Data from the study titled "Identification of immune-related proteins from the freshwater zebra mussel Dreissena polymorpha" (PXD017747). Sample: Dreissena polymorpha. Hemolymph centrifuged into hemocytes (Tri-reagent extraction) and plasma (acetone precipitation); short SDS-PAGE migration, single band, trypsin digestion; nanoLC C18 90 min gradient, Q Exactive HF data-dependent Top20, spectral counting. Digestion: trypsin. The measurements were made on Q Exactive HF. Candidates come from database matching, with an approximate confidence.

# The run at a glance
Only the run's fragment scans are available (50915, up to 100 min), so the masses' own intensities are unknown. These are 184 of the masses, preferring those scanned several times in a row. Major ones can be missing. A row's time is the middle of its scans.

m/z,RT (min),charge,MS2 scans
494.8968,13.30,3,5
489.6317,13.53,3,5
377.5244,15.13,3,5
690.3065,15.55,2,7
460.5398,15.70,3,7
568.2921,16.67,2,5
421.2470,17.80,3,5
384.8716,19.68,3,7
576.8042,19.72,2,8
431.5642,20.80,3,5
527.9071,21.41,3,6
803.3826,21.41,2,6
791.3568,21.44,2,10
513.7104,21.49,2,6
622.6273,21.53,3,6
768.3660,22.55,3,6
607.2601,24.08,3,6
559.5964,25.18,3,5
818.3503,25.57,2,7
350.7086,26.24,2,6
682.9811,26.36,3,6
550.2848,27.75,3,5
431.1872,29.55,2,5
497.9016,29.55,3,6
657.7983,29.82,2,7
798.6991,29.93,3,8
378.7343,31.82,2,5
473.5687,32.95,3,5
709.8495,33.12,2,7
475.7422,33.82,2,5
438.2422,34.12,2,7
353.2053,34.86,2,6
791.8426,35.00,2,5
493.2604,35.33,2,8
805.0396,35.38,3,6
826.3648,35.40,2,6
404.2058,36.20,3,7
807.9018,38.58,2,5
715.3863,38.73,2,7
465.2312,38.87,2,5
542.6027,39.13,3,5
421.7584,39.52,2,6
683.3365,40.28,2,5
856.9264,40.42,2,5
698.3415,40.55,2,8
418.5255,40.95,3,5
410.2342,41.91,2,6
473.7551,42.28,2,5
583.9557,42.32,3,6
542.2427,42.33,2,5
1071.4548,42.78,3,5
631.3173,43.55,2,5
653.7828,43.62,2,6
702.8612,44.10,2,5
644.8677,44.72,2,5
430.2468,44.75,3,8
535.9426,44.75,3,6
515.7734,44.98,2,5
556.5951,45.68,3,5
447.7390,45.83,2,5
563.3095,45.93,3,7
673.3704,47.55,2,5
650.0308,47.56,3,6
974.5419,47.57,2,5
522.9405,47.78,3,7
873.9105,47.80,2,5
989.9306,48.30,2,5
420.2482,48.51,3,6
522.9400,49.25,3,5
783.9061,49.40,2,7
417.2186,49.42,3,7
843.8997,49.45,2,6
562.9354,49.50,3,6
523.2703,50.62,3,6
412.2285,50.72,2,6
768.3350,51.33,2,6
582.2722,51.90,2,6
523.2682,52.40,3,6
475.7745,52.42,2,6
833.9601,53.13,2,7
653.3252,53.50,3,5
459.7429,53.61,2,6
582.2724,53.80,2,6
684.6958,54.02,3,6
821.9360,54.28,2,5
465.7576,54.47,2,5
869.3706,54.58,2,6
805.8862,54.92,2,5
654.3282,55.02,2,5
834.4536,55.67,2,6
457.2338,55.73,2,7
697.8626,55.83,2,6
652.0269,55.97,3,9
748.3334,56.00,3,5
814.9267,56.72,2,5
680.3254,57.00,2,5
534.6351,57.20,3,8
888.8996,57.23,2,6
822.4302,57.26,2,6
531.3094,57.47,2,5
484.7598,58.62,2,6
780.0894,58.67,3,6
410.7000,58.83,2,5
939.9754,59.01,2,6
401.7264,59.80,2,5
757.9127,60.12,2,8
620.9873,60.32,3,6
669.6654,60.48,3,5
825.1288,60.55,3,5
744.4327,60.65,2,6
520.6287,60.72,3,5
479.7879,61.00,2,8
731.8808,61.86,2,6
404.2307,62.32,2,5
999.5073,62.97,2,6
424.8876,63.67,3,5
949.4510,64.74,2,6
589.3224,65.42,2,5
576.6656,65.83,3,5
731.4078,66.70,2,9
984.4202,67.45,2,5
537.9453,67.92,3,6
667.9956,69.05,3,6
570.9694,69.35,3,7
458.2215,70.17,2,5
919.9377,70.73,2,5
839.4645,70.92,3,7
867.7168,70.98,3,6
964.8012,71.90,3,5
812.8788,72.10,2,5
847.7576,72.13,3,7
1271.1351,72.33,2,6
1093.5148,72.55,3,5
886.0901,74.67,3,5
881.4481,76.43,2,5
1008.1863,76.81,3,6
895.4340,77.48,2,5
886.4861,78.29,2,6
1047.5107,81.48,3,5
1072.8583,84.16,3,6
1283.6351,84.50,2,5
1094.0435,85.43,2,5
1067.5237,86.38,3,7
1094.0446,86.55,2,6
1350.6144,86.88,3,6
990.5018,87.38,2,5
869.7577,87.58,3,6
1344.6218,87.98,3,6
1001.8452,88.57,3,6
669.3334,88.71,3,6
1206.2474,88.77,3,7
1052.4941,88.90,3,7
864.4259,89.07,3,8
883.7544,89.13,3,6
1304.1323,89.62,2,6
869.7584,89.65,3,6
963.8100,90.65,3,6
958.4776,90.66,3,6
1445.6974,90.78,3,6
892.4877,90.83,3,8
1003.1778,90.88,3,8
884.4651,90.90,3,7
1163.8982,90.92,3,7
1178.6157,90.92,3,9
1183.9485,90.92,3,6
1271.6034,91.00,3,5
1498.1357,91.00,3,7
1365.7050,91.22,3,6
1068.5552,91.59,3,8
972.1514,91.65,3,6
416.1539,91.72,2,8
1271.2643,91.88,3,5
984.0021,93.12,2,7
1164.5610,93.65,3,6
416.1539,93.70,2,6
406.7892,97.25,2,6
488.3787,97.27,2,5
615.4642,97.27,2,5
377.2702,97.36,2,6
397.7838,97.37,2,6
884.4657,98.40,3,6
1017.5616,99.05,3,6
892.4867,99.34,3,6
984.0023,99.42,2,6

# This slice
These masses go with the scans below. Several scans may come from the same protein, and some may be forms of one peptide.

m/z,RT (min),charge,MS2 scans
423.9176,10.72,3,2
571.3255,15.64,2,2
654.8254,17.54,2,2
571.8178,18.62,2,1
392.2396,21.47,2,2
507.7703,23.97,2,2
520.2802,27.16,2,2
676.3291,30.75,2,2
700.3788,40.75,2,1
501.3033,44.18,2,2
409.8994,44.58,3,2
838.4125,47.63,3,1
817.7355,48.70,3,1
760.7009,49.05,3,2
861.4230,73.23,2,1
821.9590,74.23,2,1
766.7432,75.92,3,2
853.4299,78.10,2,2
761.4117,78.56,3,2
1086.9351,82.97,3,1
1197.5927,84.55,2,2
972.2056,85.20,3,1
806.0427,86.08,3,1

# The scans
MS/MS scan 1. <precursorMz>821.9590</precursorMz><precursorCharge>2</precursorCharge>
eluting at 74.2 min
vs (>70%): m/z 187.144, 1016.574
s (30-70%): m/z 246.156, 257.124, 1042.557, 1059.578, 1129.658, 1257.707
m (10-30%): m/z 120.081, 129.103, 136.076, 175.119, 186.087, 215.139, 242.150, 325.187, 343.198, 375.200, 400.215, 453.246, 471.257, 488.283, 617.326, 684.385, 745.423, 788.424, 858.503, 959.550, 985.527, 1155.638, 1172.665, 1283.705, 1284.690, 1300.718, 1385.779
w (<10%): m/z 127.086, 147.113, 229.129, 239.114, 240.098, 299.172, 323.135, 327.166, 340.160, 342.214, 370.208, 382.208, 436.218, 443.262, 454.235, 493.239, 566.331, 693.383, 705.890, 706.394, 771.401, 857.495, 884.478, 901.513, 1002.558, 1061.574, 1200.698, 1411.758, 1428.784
First choice: TIQGAIGTLK(cam)DIEAR (65%) / TIQGAIGTLKD(cam)IEAR (5%)
Protein: Uncharacterized protein (DPMN_096592, A0A9D4R4L8), if the peptide is right
What each peak is for the leading candidate:
175.12	y1
186.09	internal QG
187.14	a2
215.14	b2
229.13	y2-NH3
242.15	internal IQ
246.16	y2
257.12	internal QGA
299.17	internal IQG
325.19	b3-H2O
343.20	b3
370.21	internal IQGA
375.20	y3
382.21	b4-H2O
400.22	b4
443.26	a5
453.25	b5-H2O
454.24	b5-NH3
471.26	b5
488.28	y4
566.33	b6-H2O
705.89	y13-H2O^2
706.39	y13-H2O^2 iso1
771.40	y6-NH3
788.42	y6
884.48	y7-NH3
901.51	y7
985.53	y8-NH3
1002.56	y8
1042.56	y9-NH3
1059.58	y9
1155.64	b11
1172.67	y10
1283.71	y12-NH3
1300.72	y12
1411.76	y13-NH3
1428.78	y13

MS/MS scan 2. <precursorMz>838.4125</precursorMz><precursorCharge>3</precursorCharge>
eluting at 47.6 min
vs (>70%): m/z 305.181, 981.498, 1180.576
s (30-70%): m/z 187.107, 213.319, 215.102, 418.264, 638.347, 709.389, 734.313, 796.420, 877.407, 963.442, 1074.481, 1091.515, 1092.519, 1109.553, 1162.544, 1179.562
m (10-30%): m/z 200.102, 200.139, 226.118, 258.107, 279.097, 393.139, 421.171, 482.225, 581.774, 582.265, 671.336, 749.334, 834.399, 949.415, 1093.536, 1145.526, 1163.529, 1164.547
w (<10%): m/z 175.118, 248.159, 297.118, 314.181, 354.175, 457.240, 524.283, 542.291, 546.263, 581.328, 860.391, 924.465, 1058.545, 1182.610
First choice: no reliable match

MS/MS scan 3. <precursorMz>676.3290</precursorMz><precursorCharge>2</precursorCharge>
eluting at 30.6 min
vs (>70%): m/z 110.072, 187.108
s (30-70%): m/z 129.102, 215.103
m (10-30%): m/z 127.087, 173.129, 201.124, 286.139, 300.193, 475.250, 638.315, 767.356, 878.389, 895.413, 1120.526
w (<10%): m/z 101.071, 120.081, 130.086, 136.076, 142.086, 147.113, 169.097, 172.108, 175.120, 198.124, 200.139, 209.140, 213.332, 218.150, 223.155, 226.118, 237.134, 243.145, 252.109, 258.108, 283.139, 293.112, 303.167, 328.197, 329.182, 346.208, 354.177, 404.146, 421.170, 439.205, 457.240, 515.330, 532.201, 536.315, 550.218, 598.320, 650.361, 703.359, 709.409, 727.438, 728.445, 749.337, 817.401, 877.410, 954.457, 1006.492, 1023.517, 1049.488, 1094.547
First choice: DVAK(carb)QEYEQAK (85%)
Protein: Uncharacterized protein (DPMN_117771, A0A9D4JPL9)
What each peak is:
101.07	imm Q
129.10	y1-H2O
130.09	y1-NH3
136.08	imm Y
147.11	y1
187.11	a2
200.14	y2-H2O
201.12	y2-NH3
215.10	b2
218.15	y2
243.15	internal AK(carb)
258.11	internal QE
286.14	b3
293.11	internal EY
328.20	y3-H2O
329.18	y3-NH3
346.21	y3
421.17	internal QEY
439.21	b7^2
457.24	b4
475.25	y4
550.22	internal QEYE
638.32	y5
767.36	y6
877.41	b7
878.39	y7-NH3
895.41	y7
1049.49	y8-NH3
1120.53	y9-NH3

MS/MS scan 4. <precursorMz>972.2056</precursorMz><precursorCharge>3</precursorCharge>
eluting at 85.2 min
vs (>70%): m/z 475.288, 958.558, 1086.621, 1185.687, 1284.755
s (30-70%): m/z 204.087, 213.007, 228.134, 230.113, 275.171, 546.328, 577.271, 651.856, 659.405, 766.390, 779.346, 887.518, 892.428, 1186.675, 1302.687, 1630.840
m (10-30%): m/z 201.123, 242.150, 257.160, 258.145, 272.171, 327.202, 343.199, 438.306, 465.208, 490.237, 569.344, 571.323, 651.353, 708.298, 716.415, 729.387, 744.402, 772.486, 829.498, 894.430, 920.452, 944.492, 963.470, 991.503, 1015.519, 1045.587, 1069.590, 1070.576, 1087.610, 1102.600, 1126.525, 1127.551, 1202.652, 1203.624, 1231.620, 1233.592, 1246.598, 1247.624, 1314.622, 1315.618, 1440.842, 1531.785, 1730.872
First choice: KPVIMFLTDGEATAGVVVQADILASIQK (99%)
Protein: Uncharacterized protein (DPMN_117771, A0A9D4JPL9)
What each peak is:
201.12	internal SI
228.13	internal VQ
230.11	internal TAG
242.15	internal IQ
257.16	y2-H2O
258.15	y2-NH3
275.17	y2
327.20	internal VVQ
438.31	b4
475.29	y4
546.33	y5
569.34	b5
659.41	y6
716.42	b6
766.39	b15^2
772.49	y7
829.50	b7
887.52	y8
958.56	y9
1045.59	b9
1069.59	y10-NH3
1086.62	y10
1102.60	b10
1185.69	y11
1231.62	b11
1284.76	y12
1302.69	b12
1440.84	y14
1531.79	b15
1630.84	b16

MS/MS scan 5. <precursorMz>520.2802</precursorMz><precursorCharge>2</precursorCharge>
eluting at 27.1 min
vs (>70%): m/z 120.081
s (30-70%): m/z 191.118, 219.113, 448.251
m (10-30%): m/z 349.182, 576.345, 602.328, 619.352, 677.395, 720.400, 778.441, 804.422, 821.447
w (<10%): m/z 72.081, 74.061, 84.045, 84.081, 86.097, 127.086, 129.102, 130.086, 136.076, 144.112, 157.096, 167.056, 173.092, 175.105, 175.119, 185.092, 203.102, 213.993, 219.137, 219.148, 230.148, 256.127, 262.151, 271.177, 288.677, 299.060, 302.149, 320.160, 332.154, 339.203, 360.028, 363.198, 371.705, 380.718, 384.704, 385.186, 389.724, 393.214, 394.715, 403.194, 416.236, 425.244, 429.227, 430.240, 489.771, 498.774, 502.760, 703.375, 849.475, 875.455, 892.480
First choice: unassigned

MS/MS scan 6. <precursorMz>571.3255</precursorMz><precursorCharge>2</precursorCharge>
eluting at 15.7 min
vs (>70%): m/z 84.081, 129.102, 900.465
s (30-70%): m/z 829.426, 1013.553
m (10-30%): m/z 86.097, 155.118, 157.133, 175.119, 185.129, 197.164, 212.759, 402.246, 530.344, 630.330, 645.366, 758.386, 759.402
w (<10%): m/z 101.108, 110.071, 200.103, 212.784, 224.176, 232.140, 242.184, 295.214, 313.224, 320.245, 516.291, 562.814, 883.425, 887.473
First choice: KLAAQNNGIGR (99%)
Protein: Uncharacterized protein (DPMN_117771, A0A9D4JPL9)
What each peak is:
84.08	imm K-NH3
86.10	imm L/I
101.11	a1
157.13	internal LA-CO
175.12	y1
185.13	internal LA
200.10	internal AQ
224.18	b2-H2O
232.14	y2
242.18	b2
295.21	b3-H2O
313.22	b3
402.25	y4
516.29	y5
562.81	p-NH3^2
630.33	y6
758.39	y7
829.43	y8
900.47	y9
1013.55	y10

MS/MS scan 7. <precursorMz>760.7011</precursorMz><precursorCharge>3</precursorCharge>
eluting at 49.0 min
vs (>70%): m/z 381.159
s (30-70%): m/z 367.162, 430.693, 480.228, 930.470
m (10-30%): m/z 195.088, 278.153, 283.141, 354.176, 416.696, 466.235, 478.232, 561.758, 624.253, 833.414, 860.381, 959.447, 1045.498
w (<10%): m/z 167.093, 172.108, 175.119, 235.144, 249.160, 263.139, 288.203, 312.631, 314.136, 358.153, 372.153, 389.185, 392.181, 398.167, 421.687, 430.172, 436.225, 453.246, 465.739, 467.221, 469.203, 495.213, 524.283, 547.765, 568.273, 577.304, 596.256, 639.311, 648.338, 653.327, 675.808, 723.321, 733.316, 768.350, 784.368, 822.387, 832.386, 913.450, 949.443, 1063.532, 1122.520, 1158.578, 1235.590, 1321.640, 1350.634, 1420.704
First choice: HGHYEHVVYIDPGQAVAEMK (99%)
Protein: Uncharacterized protein (DPMN_117771, A0A9D4JPL9)
What each peak is:
167.09	a2
195.09	b2
235.14	internal VY-CO
263.14	internal VY
278.15	y2
283.14	internal PGQ
312.63	b5^2
314.14	b3-H2O
354.18	internal PGQA
358.15	internal GHY
372.15	b6-H2O^2
381.16	b6^2
389.19	y3-H2O
392.18	internal YID
398.17	internal DPGQ
421.69	b7-H2O^2
430.17	internal HYE
430.69	b7^2
453.25	internal PGQAV
465.74	y9^2
478.23	y4
480.23	b8^2
495.21	b4
524.28	internal PGQAVA
561.76	b9^2
577.30	y5
596.26	a5
624.25	b5
648.34	y6
675.81	b11^2
832.39	a7
833.41	y8
860.38	b7
913.45	y9-NH3
930.47	y9
959.45	b8
1045.50	y10
1122.52	b9
1158.58	y11
1235.59	b10
1321.64	y12
1350.63	b11
1420.70	y13

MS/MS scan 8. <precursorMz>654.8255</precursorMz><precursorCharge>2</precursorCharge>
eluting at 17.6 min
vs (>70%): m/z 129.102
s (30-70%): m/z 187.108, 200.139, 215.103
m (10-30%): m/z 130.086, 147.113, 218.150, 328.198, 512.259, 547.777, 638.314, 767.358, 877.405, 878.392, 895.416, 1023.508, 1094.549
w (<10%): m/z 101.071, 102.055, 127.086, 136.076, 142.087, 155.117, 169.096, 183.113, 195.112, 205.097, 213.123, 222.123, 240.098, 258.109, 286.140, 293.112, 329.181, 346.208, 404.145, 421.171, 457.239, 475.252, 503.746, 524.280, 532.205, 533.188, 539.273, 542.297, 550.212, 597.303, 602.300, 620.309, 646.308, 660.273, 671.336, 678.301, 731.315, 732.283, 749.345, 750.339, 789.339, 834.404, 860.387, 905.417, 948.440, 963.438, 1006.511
Relative to scan 3, this peptide measures about 43.01 Da lighter. Recurring here: scan 3's b3, y1, y2, y3, y4, y5, y6 and y7. Shifted by that mass: that scan's b7 to 834.40.
First choice: DVAKQEYEQAK (99%)
Protein: Uncharacterized protein (DPMN_117771, A0A9D4JPL9)
What each peak is:
101.07	imm Q
102.06	imm E
129.10	y1-H2O
130.09	y1-NH3
136.08	imm Y
147.11	y1
187.11	a2
200.14	y2-H2O
215.10	b2
218.15	y2
240.10	internal QE-H2O
258.11	internal QE
286.14	b3
293.11	internal EY
328.20	y3-H2O
329.18	y3-NH3
346.21	y3
421.17	internal QEY
457.24	y4-H2O
475.25	y4
503.75	y8-NH3^2
512.26	y8^2
524.28	b5-H2O
542.30	b5
547.78	y9^2
550.21	internal QEYE
620.31	y5-H2O
638.31	y5
646.31	p-NH3^2
671.34	b6
749.35	y6-H2O
767.36	y6
834.40	b7
877.41	y7-H2O
878.39	y7-NH3
895.42	y7
963.44	b8
1023.51	y8
1094.55	y9

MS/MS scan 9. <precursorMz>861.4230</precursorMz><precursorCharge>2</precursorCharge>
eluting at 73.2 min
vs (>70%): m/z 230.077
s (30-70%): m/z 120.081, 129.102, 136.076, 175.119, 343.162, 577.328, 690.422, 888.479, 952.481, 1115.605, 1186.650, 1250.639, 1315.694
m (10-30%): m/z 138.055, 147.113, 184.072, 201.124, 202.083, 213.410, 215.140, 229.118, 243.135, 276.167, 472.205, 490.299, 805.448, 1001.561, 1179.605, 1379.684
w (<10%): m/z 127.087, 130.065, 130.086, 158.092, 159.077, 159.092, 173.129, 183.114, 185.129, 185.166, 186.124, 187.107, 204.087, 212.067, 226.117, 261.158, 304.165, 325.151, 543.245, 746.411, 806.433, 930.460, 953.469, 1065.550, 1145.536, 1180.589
First choice: NDIEANIM(ox)DLSTITR (99%)
Protein: Uncharacterized protein (DPMN_117771, A0A9D4JPL9)
What each peak is:
158.09	y1-NH3
173.13	internal LS-CO
175.12	y1
183.11	internal LS-H2O
201.12	internal LS
202.08	a2
212.07	b2-H2O
215.14	internal TI
229.12	internal DI
230.08	b2
243.14	internal IE
276.17	y2
325.15	b3-H2O
343.16	b3
472.21	b4
490.30	y4
543.25	b5
577.33	y5
690.42	y6
805.45	y7
888.48	y8-CH4SO
952.48	y8
1001.56	y9-CH4SO
1065.55	y9
1115.61	y10-CH4SO
1145.54	b10
1179.61	y10
1186.65	y11-CH4SO
1250.64	y11
1315.69	y12-CH4SO
1379.68	y12

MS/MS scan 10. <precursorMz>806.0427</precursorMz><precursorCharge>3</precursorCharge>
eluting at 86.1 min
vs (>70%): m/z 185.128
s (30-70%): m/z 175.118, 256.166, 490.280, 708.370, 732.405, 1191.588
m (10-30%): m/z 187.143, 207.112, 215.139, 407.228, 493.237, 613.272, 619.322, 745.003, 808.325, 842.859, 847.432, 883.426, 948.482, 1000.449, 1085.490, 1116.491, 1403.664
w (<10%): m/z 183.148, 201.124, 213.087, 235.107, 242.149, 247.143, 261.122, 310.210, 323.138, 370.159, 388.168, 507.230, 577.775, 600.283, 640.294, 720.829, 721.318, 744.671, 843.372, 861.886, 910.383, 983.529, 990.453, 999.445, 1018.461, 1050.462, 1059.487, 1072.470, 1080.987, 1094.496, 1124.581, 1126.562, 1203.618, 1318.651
First choice: ALAYVDTLQPDGWTDIEMALR, carrying a calcium ion in place of two protons (+37.947 Da) at an undetermined site (90%)
Protein: Uncharacterized protein (DPMN_117771, A0A9D4JPL9)
What each peak is:
175.12	y1
185.13	b2
187.14	internal TL-CO
207.11	internal AY-CO
213.09	internal PD
215.14	internal TL
235.11	internal AY
242.15	internal LQ
256.17	b3
490.28	y4
619.32	y5
732.41	y6
744.67	y19^3
847.43	y7
948.48	y8
990.45	y17-H2O^2
999.45	y17^2
1072.47	y18-NH3^2
1080.99	y18^2
1116.49	y19^2
1191.59	y10
1403.66	y12

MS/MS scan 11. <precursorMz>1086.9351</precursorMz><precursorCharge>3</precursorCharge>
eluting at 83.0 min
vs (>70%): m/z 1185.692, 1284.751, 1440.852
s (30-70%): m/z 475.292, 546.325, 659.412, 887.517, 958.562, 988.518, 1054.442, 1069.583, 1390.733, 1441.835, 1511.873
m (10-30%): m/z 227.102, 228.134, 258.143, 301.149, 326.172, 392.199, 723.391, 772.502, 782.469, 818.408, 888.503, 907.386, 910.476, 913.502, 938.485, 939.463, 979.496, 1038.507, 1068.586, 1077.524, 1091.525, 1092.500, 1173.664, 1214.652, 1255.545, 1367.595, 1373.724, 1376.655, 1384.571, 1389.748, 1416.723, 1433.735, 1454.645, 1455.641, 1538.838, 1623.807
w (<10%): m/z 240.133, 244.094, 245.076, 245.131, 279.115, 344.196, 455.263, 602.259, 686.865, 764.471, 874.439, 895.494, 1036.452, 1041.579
Relative to scan 4, this peptide measures about 344.19 Da heavier. Recurring here: scan 4's y5, y6, y7, y8, y9, y11, y12 and y14. Shifted by that mass, divided by the ion's charge: that scan's b7 to 1173.66 (b10 here), b9 to 1389.75 (b12 here), b15^2 to 938.49 (b18^2 here).
First choice: ESKKPVIMFLTDGEATAGVVVQADILASIQK (90%)
Protein: Uncharacterized protein (DPMN_117771, A0A9D4JPL9)
What each peak is:
228.13	b4-H2O^2
245.13	internal IM
258.14	y2-NH3
279.12	internal MF
301.15	internal ATAG
392.20	internal IMF
455.26	b4-H2O
475.29	y4
546.33	y5
659.41	y6
686.87	b12-NH3^2
764.47	b7-H2O
772.50	y7
782.47	b7
874.44	b16^2
887.52	y8
895.49	b8-H2O
913.50	b8
938.49	b18^2
958.56	y9
979.50	b19-NH3^2
1068.59	y10-H2O
1069.58	y10-NH3
1173.66	b10
1185.69	y11
1284.75	y12
1389.75	b12
1440.85	y14
1511.87	y15

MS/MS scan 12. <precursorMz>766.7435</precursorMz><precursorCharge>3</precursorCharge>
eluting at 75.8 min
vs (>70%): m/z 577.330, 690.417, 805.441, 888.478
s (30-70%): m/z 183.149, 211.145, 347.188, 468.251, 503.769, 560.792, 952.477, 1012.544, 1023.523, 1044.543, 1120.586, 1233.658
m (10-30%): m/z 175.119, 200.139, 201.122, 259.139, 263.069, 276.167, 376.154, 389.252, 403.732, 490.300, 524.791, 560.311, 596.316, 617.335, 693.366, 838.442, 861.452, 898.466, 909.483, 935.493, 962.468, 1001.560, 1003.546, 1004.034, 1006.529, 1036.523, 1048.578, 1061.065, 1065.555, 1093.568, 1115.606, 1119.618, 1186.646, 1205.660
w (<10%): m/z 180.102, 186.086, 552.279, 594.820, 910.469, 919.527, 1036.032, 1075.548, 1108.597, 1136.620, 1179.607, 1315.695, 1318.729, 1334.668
Relative to scan 9, the neutral mass is about 576.38 Da heavier. Recurring here: that scan's y2, y4, y5, y6, y7, y8, y9 and y10. Moved by the same mass: that scan's b3 to 919.53 (b8 here), b4 to 1048.58 (b9 here), b5 to 1119.62 (b10 here).
First choice: IPPLRNDIEANIM(ox)DLSTITR (99%)
Protein: Uncharacterized protein (DPMN_117771, A0A9D4JPL9)
What each peak is:
175.12	y1
183.15	a2
186.09	internal AN
201.12	internal LS
211.15	b2
259.14	y2-NH3
263.07	internal M(ox)D
276.17	y2
376.15	internal IM(ox)D
389.25	y3
403.73	b7^2
490.30	y4
524.79	b9^2
560.31	b10^2
577.33	y5
596.32	internal PLRND
617.34	b11^2
690.42	y6
693.37	internal PPLRND
805.44	y7
861.45	b15^2
888.48	y8-CH4SO
919.53	b8
952.48	y8
1001.56	y9-CH4SO
1012.54	y18-CH4SO^2
1036.03	y18-NH3^2
1044.54	y18^2
1048.58	b9
1065.56	y9
1115.61	y10-CH4SO
1119.62	b10
1179.61	y10
1186.65	y11-CH4SO
1205.66	a11
1233.66	b11
1315.70	y12-CH4SO

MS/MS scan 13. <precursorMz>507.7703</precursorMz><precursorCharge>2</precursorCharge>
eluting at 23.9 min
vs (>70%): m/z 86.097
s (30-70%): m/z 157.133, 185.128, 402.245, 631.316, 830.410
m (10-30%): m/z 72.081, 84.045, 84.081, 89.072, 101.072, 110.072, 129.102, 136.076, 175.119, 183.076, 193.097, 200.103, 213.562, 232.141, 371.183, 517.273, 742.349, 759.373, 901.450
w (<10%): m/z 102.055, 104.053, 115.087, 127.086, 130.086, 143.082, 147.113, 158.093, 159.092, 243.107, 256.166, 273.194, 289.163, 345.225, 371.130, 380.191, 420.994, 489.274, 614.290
Relative to scan 6, this peptide measures about 127.11 Da lighter. The peaks in common include that scan's y1, y2 and y4.
First choice: LAAQNN(deam)GIGR (99%)
Protein: Uncharacterized protein (DPMN_117771, A0A9D4JPL9)
What each peak is:
84.05	imm Q-NH3
86.10	imm L/I
101.07	imm Q
115.09	internal AA-CO
143.08	internal AA
157.13	a2
158.09	y1-NH3
175.12	y1
185.13	b2
200.10	internal AQ
232.14	y2
243.11	internal QN
256.17	b3
345.23	y3
380.19	y7^2
402.25	y4
517.27	y5
614.29	y6-NH3
631.32	y6
742.35	y7-NH3
759.37	y7
830.41	y8
901.45	y9

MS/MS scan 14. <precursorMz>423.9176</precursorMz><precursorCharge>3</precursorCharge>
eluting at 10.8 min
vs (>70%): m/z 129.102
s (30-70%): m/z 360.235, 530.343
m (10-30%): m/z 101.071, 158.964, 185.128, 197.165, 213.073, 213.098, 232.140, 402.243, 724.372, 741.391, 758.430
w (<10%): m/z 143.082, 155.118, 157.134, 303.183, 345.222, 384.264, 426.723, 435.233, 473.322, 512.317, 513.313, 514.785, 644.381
Relative to scan 6, the neutral mass is about 128.09 Da heavier. Shifted by that mass: scan 6's y2 to 360.24 (y3 here), y4 to 530.34 (y5 here), y5 to 644.38 (y6 here), y6 to 758.43 (y7 here).
First choice: KLAAQNNGIGRK (99%)
Protein: Uncharacterized protein (DPMN_117771, A0A9D4JPL9)
What each peak is:
101.07	imm Q
129.10	y1-H2O
360.24	y3
384.26	b4
435.23	y8-NH3^2
473.32	y4
512.32	b5
513.31	y5-NH3
514.79	y10^2
530.34	y5
644.38	y6
741.39	y7-NH3
758.43	y7

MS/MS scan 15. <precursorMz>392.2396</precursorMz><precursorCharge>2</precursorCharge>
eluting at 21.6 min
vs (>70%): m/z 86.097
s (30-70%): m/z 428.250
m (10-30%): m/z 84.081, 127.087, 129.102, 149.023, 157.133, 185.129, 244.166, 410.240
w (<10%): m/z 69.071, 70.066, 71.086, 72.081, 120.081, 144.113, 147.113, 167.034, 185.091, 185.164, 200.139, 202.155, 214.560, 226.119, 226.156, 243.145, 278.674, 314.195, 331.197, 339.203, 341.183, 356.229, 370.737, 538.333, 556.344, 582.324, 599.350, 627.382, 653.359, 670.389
First choice: IAK(carb)PSPK (80%) / (carb)-IAKPSPK (10%)
Protein: Uncharacterized protein (DPMN_117771, A0A9D4JPL9)
What each peak is for the leading candidate:
70.07	imm P
84.08	imm K-NH3
86.10	imm L/I
129.10	y1-H2O
147.11	y1
157.13	a2
185.09	internal PS
185.13	b2
226.16	y2-H2O
243.15	internal AK(carb)
244.17	y2
331.20	y3
339.20	b3-NH3
356.23	b3
410.24	y4-H2O
428.25	y4
582.32	y5-NH3
599.35	y5
653.36	y6-NH3
670.39	y6

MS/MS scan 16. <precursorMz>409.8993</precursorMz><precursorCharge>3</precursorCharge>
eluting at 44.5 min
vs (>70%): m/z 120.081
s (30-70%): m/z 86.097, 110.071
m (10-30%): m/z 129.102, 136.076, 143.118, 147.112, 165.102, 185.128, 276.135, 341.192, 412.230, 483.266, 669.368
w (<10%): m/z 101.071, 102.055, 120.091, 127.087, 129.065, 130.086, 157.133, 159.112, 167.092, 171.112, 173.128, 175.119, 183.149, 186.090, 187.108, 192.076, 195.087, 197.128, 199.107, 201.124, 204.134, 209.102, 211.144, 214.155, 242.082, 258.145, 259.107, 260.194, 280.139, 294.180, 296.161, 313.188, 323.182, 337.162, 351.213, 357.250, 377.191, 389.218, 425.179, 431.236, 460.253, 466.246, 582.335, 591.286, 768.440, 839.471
First choice: FQLAVSVAAHGK (99%)
Protein: Uncharacterized protein (DPMN_117771, A0A9D4JPL9)
What each peak is:
86.10	imm L/I
101.07	imm Q
110.07	imm H
120.08	imm F
129.10	y1-H2O
130.09	y1-NH3
143.12	internal AV-CO
147.11	y1
157.13	internal LA-CO
167.09	internal HG-CO
171.11	internal AV
185.13	internal LA
187.11	y2-NH3
195.09	internal HG
204.13	y2
209.10	internal AH
258.15	internal AVS
259.11	b2-NH3
276.14	b2
280.14	internal AAH
313.19	internal QLA
323.18	y3-H2O
337.16	internal AAHG
341.19	y3
389.22	b3
412.23	y4
460.25	b4
466.25	y5-NH3
483.27	y5
582.34	y6
669.37	y7
768.44	y8
839.47	y9

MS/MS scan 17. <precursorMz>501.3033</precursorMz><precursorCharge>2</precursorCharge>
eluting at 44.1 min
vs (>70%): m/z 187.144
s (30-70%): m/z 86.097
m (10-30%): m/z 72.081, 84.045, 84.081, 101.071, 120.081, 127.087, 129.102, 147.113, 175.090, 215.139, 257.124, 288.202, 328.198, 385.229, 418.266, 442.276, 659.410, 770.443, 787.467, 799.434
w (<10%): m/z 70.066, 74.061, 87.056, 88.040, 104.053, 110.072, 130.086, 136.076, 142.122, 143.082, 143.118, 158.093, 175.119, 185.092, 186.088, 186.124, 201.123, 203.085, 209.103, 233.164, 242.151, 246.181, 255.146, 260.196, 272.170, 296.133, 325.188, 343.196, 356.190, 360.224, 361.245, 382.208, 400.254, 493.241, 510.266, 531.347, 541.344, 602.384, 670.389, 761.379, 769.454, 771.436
First choice: TIQGAIGTLK (99%)
Protein: Uncharacterized protein (DPMN_096592, A0A9D4R4L8)
What each peak is:
74.06	a1
84.05	imm Q-NH3
84.08	imm K-NH3
86.10	imm L/I
101.07	imm Q
129.10	y1-H2O
130.09	y1-NH3
147.11	y1
158.09	internal QG-CO
186.09	internal QG
187.14	a2
215.14	b2
242.15	internal IQ
257.12	internal QGA
260.20	y2
325.19	b3-H2O
343.20	b3
361.25	y3
382.21	b4-H2O
385.23	y8-H2O^2
400.25	y4-H2O
418.27	y4
531.35	y5
602.38	y6
659.41	y7
769.45	y8-H2O
770.44	y8-NH3
787.47	y8

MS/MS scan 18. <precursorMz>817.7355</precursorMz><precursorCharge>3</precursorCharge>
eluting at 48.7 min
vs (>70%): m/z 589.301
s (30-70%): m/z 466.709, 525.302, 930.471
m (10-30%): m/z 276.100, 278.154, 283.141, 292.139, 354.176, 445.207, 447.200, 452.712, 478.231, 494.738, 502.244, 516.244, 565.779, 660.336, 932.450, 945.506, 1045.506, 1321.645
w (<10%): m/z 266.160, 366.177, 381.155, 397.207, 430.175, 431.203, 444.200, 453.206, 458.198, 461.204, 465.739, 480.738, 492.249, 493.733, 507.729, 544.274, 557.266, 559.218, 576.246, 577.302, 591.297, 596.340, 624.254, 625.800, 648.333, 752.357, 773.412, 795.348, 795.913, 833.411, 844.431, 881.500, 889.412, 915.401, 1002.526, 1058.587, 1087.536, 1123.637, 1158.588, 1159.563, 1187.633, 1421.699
Compared with scan 7, this peptide measures about 171.10 Da heavier. Recurring here: scan 7's y5, y6, y8, y9, y9^2, y10, y11 and y12. Shifted by that mass, divided by the ion's charge: that scan's b5 to 795.35 (b6 here), b6^2 to 466.71 (b7^2 here), b7^2 to 516.24 (b8^2 here), b8^2 to 565.78 (b9^2 here).
First choice: K(carb)HGHYEHVVYIDPGQAVAEMK (85%)
Protein: Uncharacterized protein (DPMN_117771, A0A9D4JPL9)
What each peak is:
278.15	y2
283.14	internal PGQ
292.14	b2-NH3
354.18	internal PGQA
366.18	internal EHV
430.18	internal HYE
458.20	b7-NH3^2
461.20	y4-NH3
465.74	y9^2
466.71	b7^2
478.23	y4
507.73	b8-NH3^2
516.24	b8^2
557.27	b9-NH3^2
565.78	b9^2
577.30	y5
648.33	y6
752.36	b12-H2O^2
795.35	b6
833.41	y8
930.47	y9
1045.51	y10
1087.54	b19^2
1158.59	y11
1321.65	y12

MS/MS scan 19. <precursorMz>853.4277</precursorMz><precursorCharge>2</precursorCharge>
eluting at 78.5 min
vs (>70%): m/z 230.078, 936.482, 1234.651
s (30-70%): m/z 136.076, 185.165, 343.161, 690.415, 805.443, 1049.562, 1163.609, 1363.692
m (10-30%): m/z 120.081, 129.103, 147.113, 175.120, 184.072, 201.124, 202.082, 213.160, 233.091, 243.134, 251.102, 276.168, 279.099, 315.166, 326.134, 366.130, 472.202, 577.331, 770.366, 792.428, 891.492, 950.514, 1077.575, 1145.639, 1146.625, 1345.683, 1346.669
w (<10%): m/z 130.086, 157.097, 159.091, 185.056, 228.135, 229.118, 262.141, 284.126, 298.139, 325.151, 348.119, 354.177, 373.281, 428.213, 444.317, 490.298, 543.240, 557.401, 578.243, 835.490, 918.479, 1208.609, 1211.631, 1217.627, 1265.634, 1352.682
Compared with scan 9, this peptide measures about 15.99 Da lighter. Recurring here: scan 9's b4, b5, y1, y2, y4, y5, y6 and y7. Shifted by that mass: scan 9's y8 to 936.48, y9 to 1049.56, y10 to 1163.61, y11 to 1234.65, y12 to 1363.69.
First choice: NDIEANIMDLSTITR (99%)
Protein: Uncharacterized protein (DPMN_117771, A0A9D4JPL9)
What each peak is:
175.12	y1
202.08	a2
228.14	internal NI
229.12	internal DI
230.08	b2
243.13	internal IE
276.17	y2
315.17	a3
325.15	b3-H2O
326.13	b3-NH3
343.16	b3
428.21	internal IEAN
472.20	b4
490.30	y4
543.24	b5
577.33	y5
690.42	y6
770.37	b7
805.44	y7
918.48	y8-H2O
936.48	y8
1049.56	y9
1163.61	y10
1217.63	y11-NH3
1234.65	y11
1345.68	y12-H2O
1346.67	y12-NH3
1363.69	y12
Probable second peptide in the scan: VTGPSGMWVGFNVIDK (2+), giving y1 147.11, b2 201.12, y2 262.14, y7 792.43, y8 891.49, y9 1077.58, y10 1208.61, y11 1265.63

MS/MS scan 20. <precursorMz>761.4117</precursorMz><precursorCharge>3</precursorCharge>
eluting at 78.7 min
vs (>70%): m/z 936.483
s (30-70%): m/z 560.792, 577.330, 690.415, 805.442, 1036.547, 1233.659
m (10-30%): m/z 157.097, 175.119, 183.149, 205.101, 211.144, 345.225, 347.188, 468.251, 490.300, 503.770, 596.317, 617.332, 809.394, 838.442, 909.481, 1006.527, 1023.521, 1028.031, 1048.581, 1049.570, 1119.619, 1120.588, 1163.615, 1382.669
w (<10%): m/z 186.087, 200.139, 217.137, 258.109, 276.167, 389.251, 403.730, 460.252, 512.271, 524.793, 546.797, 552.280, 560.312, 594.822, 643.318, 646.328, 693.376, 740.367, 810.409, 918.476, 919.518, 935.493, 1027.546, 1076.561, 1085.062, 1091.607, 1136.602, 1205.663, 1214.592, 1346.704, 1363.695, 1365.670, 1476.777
Against scan 12, the neutral mass is about 16.00 Da lighter. Recurring here: scan 12's b11^2, y1, y2, y3, y4, y5, y6 and y7. Shifted by that mass, divided by the ion's charge: that scan's y8 to 936.48, y9 to 1049.57, y10 to 1163.62, y18^2 to 1036.55.
First choice: IPPLRNDIEANIMDLSTITR (99%)
Protein: Uncharacterized protein (DPMN_117771, A0A9D4JPL9)
What each peak is:
175.12	y1
183.15	a2
186.09	internal AN
211.14	b2
276.17	y2
389.25	y3
403.73	b7^2
490.30	y4
524.79	b9^2
560.31	b10^2
577.33	y5
596.32	internal PLRND
617.33	b11^2
690.42	y6
805.44	y7
918.48	y8-H2O
936.48	y8
1027.55	y18-H2O^2
1028.03	y18-NH3^2
1036.55	y18^2
1048.58	b9
1049.57	y9
1076.56	y19-NH3^2
1085.06	y19^2
1119.62	b10
1163.62	y10
1205.66	a11
1233.66	b11
1363.70	y12
1476.78	y13

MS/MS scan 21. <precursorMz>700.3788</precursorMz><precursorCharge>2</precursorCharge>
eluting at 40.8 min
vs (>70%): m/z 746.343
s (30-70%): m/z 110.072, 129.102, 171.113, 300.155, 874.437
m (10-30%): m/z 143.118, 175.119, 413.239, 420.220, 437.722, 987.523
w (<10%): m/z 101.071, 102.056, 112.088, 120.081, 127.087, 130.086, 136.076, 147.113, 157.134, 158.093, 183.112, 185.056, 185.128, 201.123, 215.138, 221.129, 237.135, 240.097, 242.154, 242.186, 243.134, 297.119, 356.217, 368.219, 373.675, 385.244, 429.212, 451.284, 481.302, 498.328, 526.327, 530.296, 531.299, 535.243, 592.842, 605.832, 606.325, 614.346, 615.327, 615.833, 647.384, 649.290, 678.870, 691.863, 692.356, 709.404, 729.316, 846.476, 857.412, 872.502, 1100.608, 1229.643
First choice: GIELLKPNDTSGR (99%)
Protein: Uncharacterized protein (DPMN_117771, A0A9D4JPL9)
What each peak is:
102.06	imm E
112.09	imm R-NH3
143.12	a2
158.09	y1-NH3
171.11	b2
175.12	y1
215.14	internal IE-CO
242.19	internal LK
243.13	internal IE
300.16	b3
356.22	internal IEL
373.68	y7^2
385.24	a4
413.24	b4
420.22	y4
429.21	y8-NH3^2
437.72	y8^2
498.33	a5
526.33	b5
535.24	y5
606.33	y11-H2O^2
615.33	y11^2
649.29	y6
691.86	p-NH3^2
729.32	y7-NH3
746.34	y7
857.41	y8-NH3
874.44	y8
987.52	y9
1100.61	y10
1229.64	y11

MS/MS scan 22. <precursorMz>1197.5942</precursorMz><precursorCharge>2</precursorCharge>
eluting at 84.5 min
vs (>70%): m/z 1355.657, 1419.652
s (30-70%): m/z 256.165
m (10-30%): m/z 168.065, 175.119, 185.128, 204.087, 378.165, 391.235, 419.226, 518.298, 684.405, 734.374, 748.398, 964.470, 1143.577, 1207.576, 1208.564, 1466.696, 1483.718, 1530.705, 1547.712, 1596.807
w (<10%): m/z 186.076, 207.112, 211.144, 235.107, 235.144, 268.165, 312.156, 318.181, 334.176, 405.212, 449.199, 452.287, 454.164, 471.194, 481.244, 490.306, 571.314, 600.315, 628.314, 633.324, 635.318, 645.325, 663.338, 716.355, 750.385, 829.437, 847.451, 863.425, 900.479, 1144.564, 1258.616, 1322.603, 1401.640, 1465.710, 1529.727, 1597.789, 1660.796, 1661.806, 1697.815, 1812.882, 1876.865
Compared with scan 10, this peptide measures about 21.93 Da lighter. The peaks in common include that scan's b2, b3 and y1.
First choice: ALAYVDTLQPDGWTDIEM(ox)ALR (90%)
Protein: Uncharacterized protein (DPMN_117771, A0A9D4JPL9)
What each peak is:
175.12	y1
185.13	b2
207.11	internal AY-CO
235.11	internal AY
256.17	b3
334.18	internal AYV
378.17	internal YVD
391.24	a4
419.23	b4
449.20	internal AYVD
518.30	b5
571.31	y5-CH4SO
633.32	b6
635.32	y5
684.41	y6-CH4SO
716.36	b7-H2O
734.37	b7
748.40	y6
829.44	b8-H2O
847.45	b8
863.43	y7
900.48	y8-CH4SO
964.47	y8
1143.58	y10-CH4SO
1207.58	y10
1322.60	y11
1355.66	y12-CH4SO
1401.64	y12-H2O
1419.65	y12
1483.72	y13-CH4SO
1530.71	y13-NH3
1547.71	y13
1596.81	y14-CH4SO
1660.80	y14
1661.81	y14 iso1
1812.88	y16-CH4SO
1876.87	y16

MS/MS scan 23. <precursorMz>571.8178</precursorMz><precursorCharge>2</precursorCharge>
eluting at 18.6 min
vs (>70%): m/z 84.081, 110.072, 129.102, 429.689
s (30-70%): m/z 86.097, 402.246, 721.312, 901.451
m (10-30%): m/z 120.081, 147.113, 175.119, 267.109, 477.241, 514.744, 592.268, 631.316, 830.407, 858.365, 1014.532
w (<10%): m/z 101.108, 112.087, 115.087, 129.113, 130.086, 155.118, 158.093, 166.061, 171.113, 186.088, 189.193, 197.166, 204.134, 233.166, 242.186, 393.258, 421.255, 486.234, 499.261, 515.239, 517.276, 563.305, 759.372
Relative to scan 6, this peptide measures about 0.98 Da heavier. Shared peaks include that scan's b2, y1 and y4. Shifted by that mass: scan 6's y5 to 517.28, y6 to 631.32, y7 to 759.37, y8 to 830.41, y9 to 901.45.
First choice: KLAAQNN(deam)GIGR (98%)
Protein: Uncharacterized protein (DPMN_117771, A0A9D4JPL9)
What each peak is:
84.08	imm K-NH3
86.10	imm L/I
101.11	a1
112.09	imm R-NH3
129.11	imm R
158.09	y1-NH3
175.12	y1
242.19	b2
402.25	y4
499.26	y10-NH3^2
517.28	y5
563.31	p-NH3^2
631.32	y6
759.37	y7
830.41	y8
901.45	y9
1014.53	y10

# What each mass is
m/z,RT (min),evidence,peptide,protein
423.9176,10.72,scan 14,KLAAQNNGIGRK,Uncharacterized protein (A0A9D4JPL9)
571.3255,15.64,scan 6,KLAAQNNGIGR,Uncharacterized protein (A0A9D4JPL9)
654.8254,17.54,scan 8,DVAKQEYEQAK,Uncharacterized protein (A0A9D4JPL9)
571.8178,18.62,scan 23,KLAAQNN(deam)GIGR,Uncharacterized protein (A0A9D4JPL9)
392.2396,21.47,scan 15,IAK(carb)PSPK (site uncertain),Uncharacterized protein (A0A9D4JPL9)
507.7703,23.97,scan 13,LAAQNN(deam)GIGR,Uncharacterized protein (A0A9D4JPL9)
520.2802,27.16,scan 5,unlabelled,-
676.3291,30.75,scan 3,DVAK(carb)QEYEQAK,Uncharacterized protein (A0A9D4JPL9)
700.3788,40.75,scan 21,GIELLKPNDTSGR,Uncharacterized protein (A0A9D4JPL9)
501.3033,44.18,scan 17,TIQGAIGTLK,Uncharacterized protein (A0A9D4R4L8)
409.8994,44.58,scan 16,FQLAVSVAAHGK,Uncharacterized protein (A0A9D4JPL9)
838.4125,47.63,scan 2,unlabelled,-
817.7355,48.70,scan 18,K(carb)HGHYEHVVYIDPGQAVAEMK,Uncharacterized protein (A0A9D4JPL9)
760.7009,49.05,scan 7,HGHYEHVVYIDPGQAVAEMK,Uncharacterized protein (A0A9D4JPL9)
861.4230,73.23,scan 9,NDIEANIM(ox)DLSTITR,Uncharacterized protein (A0A9D4JPL9)
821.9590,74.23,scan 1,TIQGAIGTLK(cam)DIEAR (uncertain),"Uncharacterized protein (A0A9D4R4L8), if the peptide is right"
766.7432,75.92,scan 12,IPPLRNDIEANIM(ox)DLSTITR,Uncharacterized protein (A0A9D4JPL9)
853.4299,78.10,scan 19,NDIEANIMDLSTITR,Uncharacterized protein (A0A9D4JPL9)
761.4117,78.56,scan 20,IPPLRNDIEANIMDLSTITR,Uncharacterized protein (A0A9D4JPL9)
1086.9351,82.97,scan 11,ESKKPVIMFLTDGEATAGVVVQADILASIQK,Uncharacterized protein (A0A9D4JPL9)
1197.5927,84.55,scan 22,ALAYVDTLQPDGWTDIEM(ox)ALR,Uncharacterized protein (A0A9D4JPL9)
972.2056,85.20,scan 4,KPVIMFLTDGEATAGVVVQADILASIQK,Uncharacterized protein (A0A9D4JPL9)
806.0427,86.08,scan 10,ALAYVDTLQPDGWTDIEMALR with a calcium ion in place of two protons (+37.947 Da); the site is not settled,Uncharacterized protein (A0A9D4JPL9)

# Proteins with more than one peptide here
- Scans 3, 4, 6, 7, 8, 9, 10, 11, 12, 13, 14, 15, 16, 18, 19, 20, 21, 22 and 23: 14 peptides of Uncharacterized protein (DPMN_117771, A0A9D4JPL9). These scans cover residues 95-105, 124-135, 149-169, 185-211, 337-357, 359-402 and 426-437 of its 884 residues.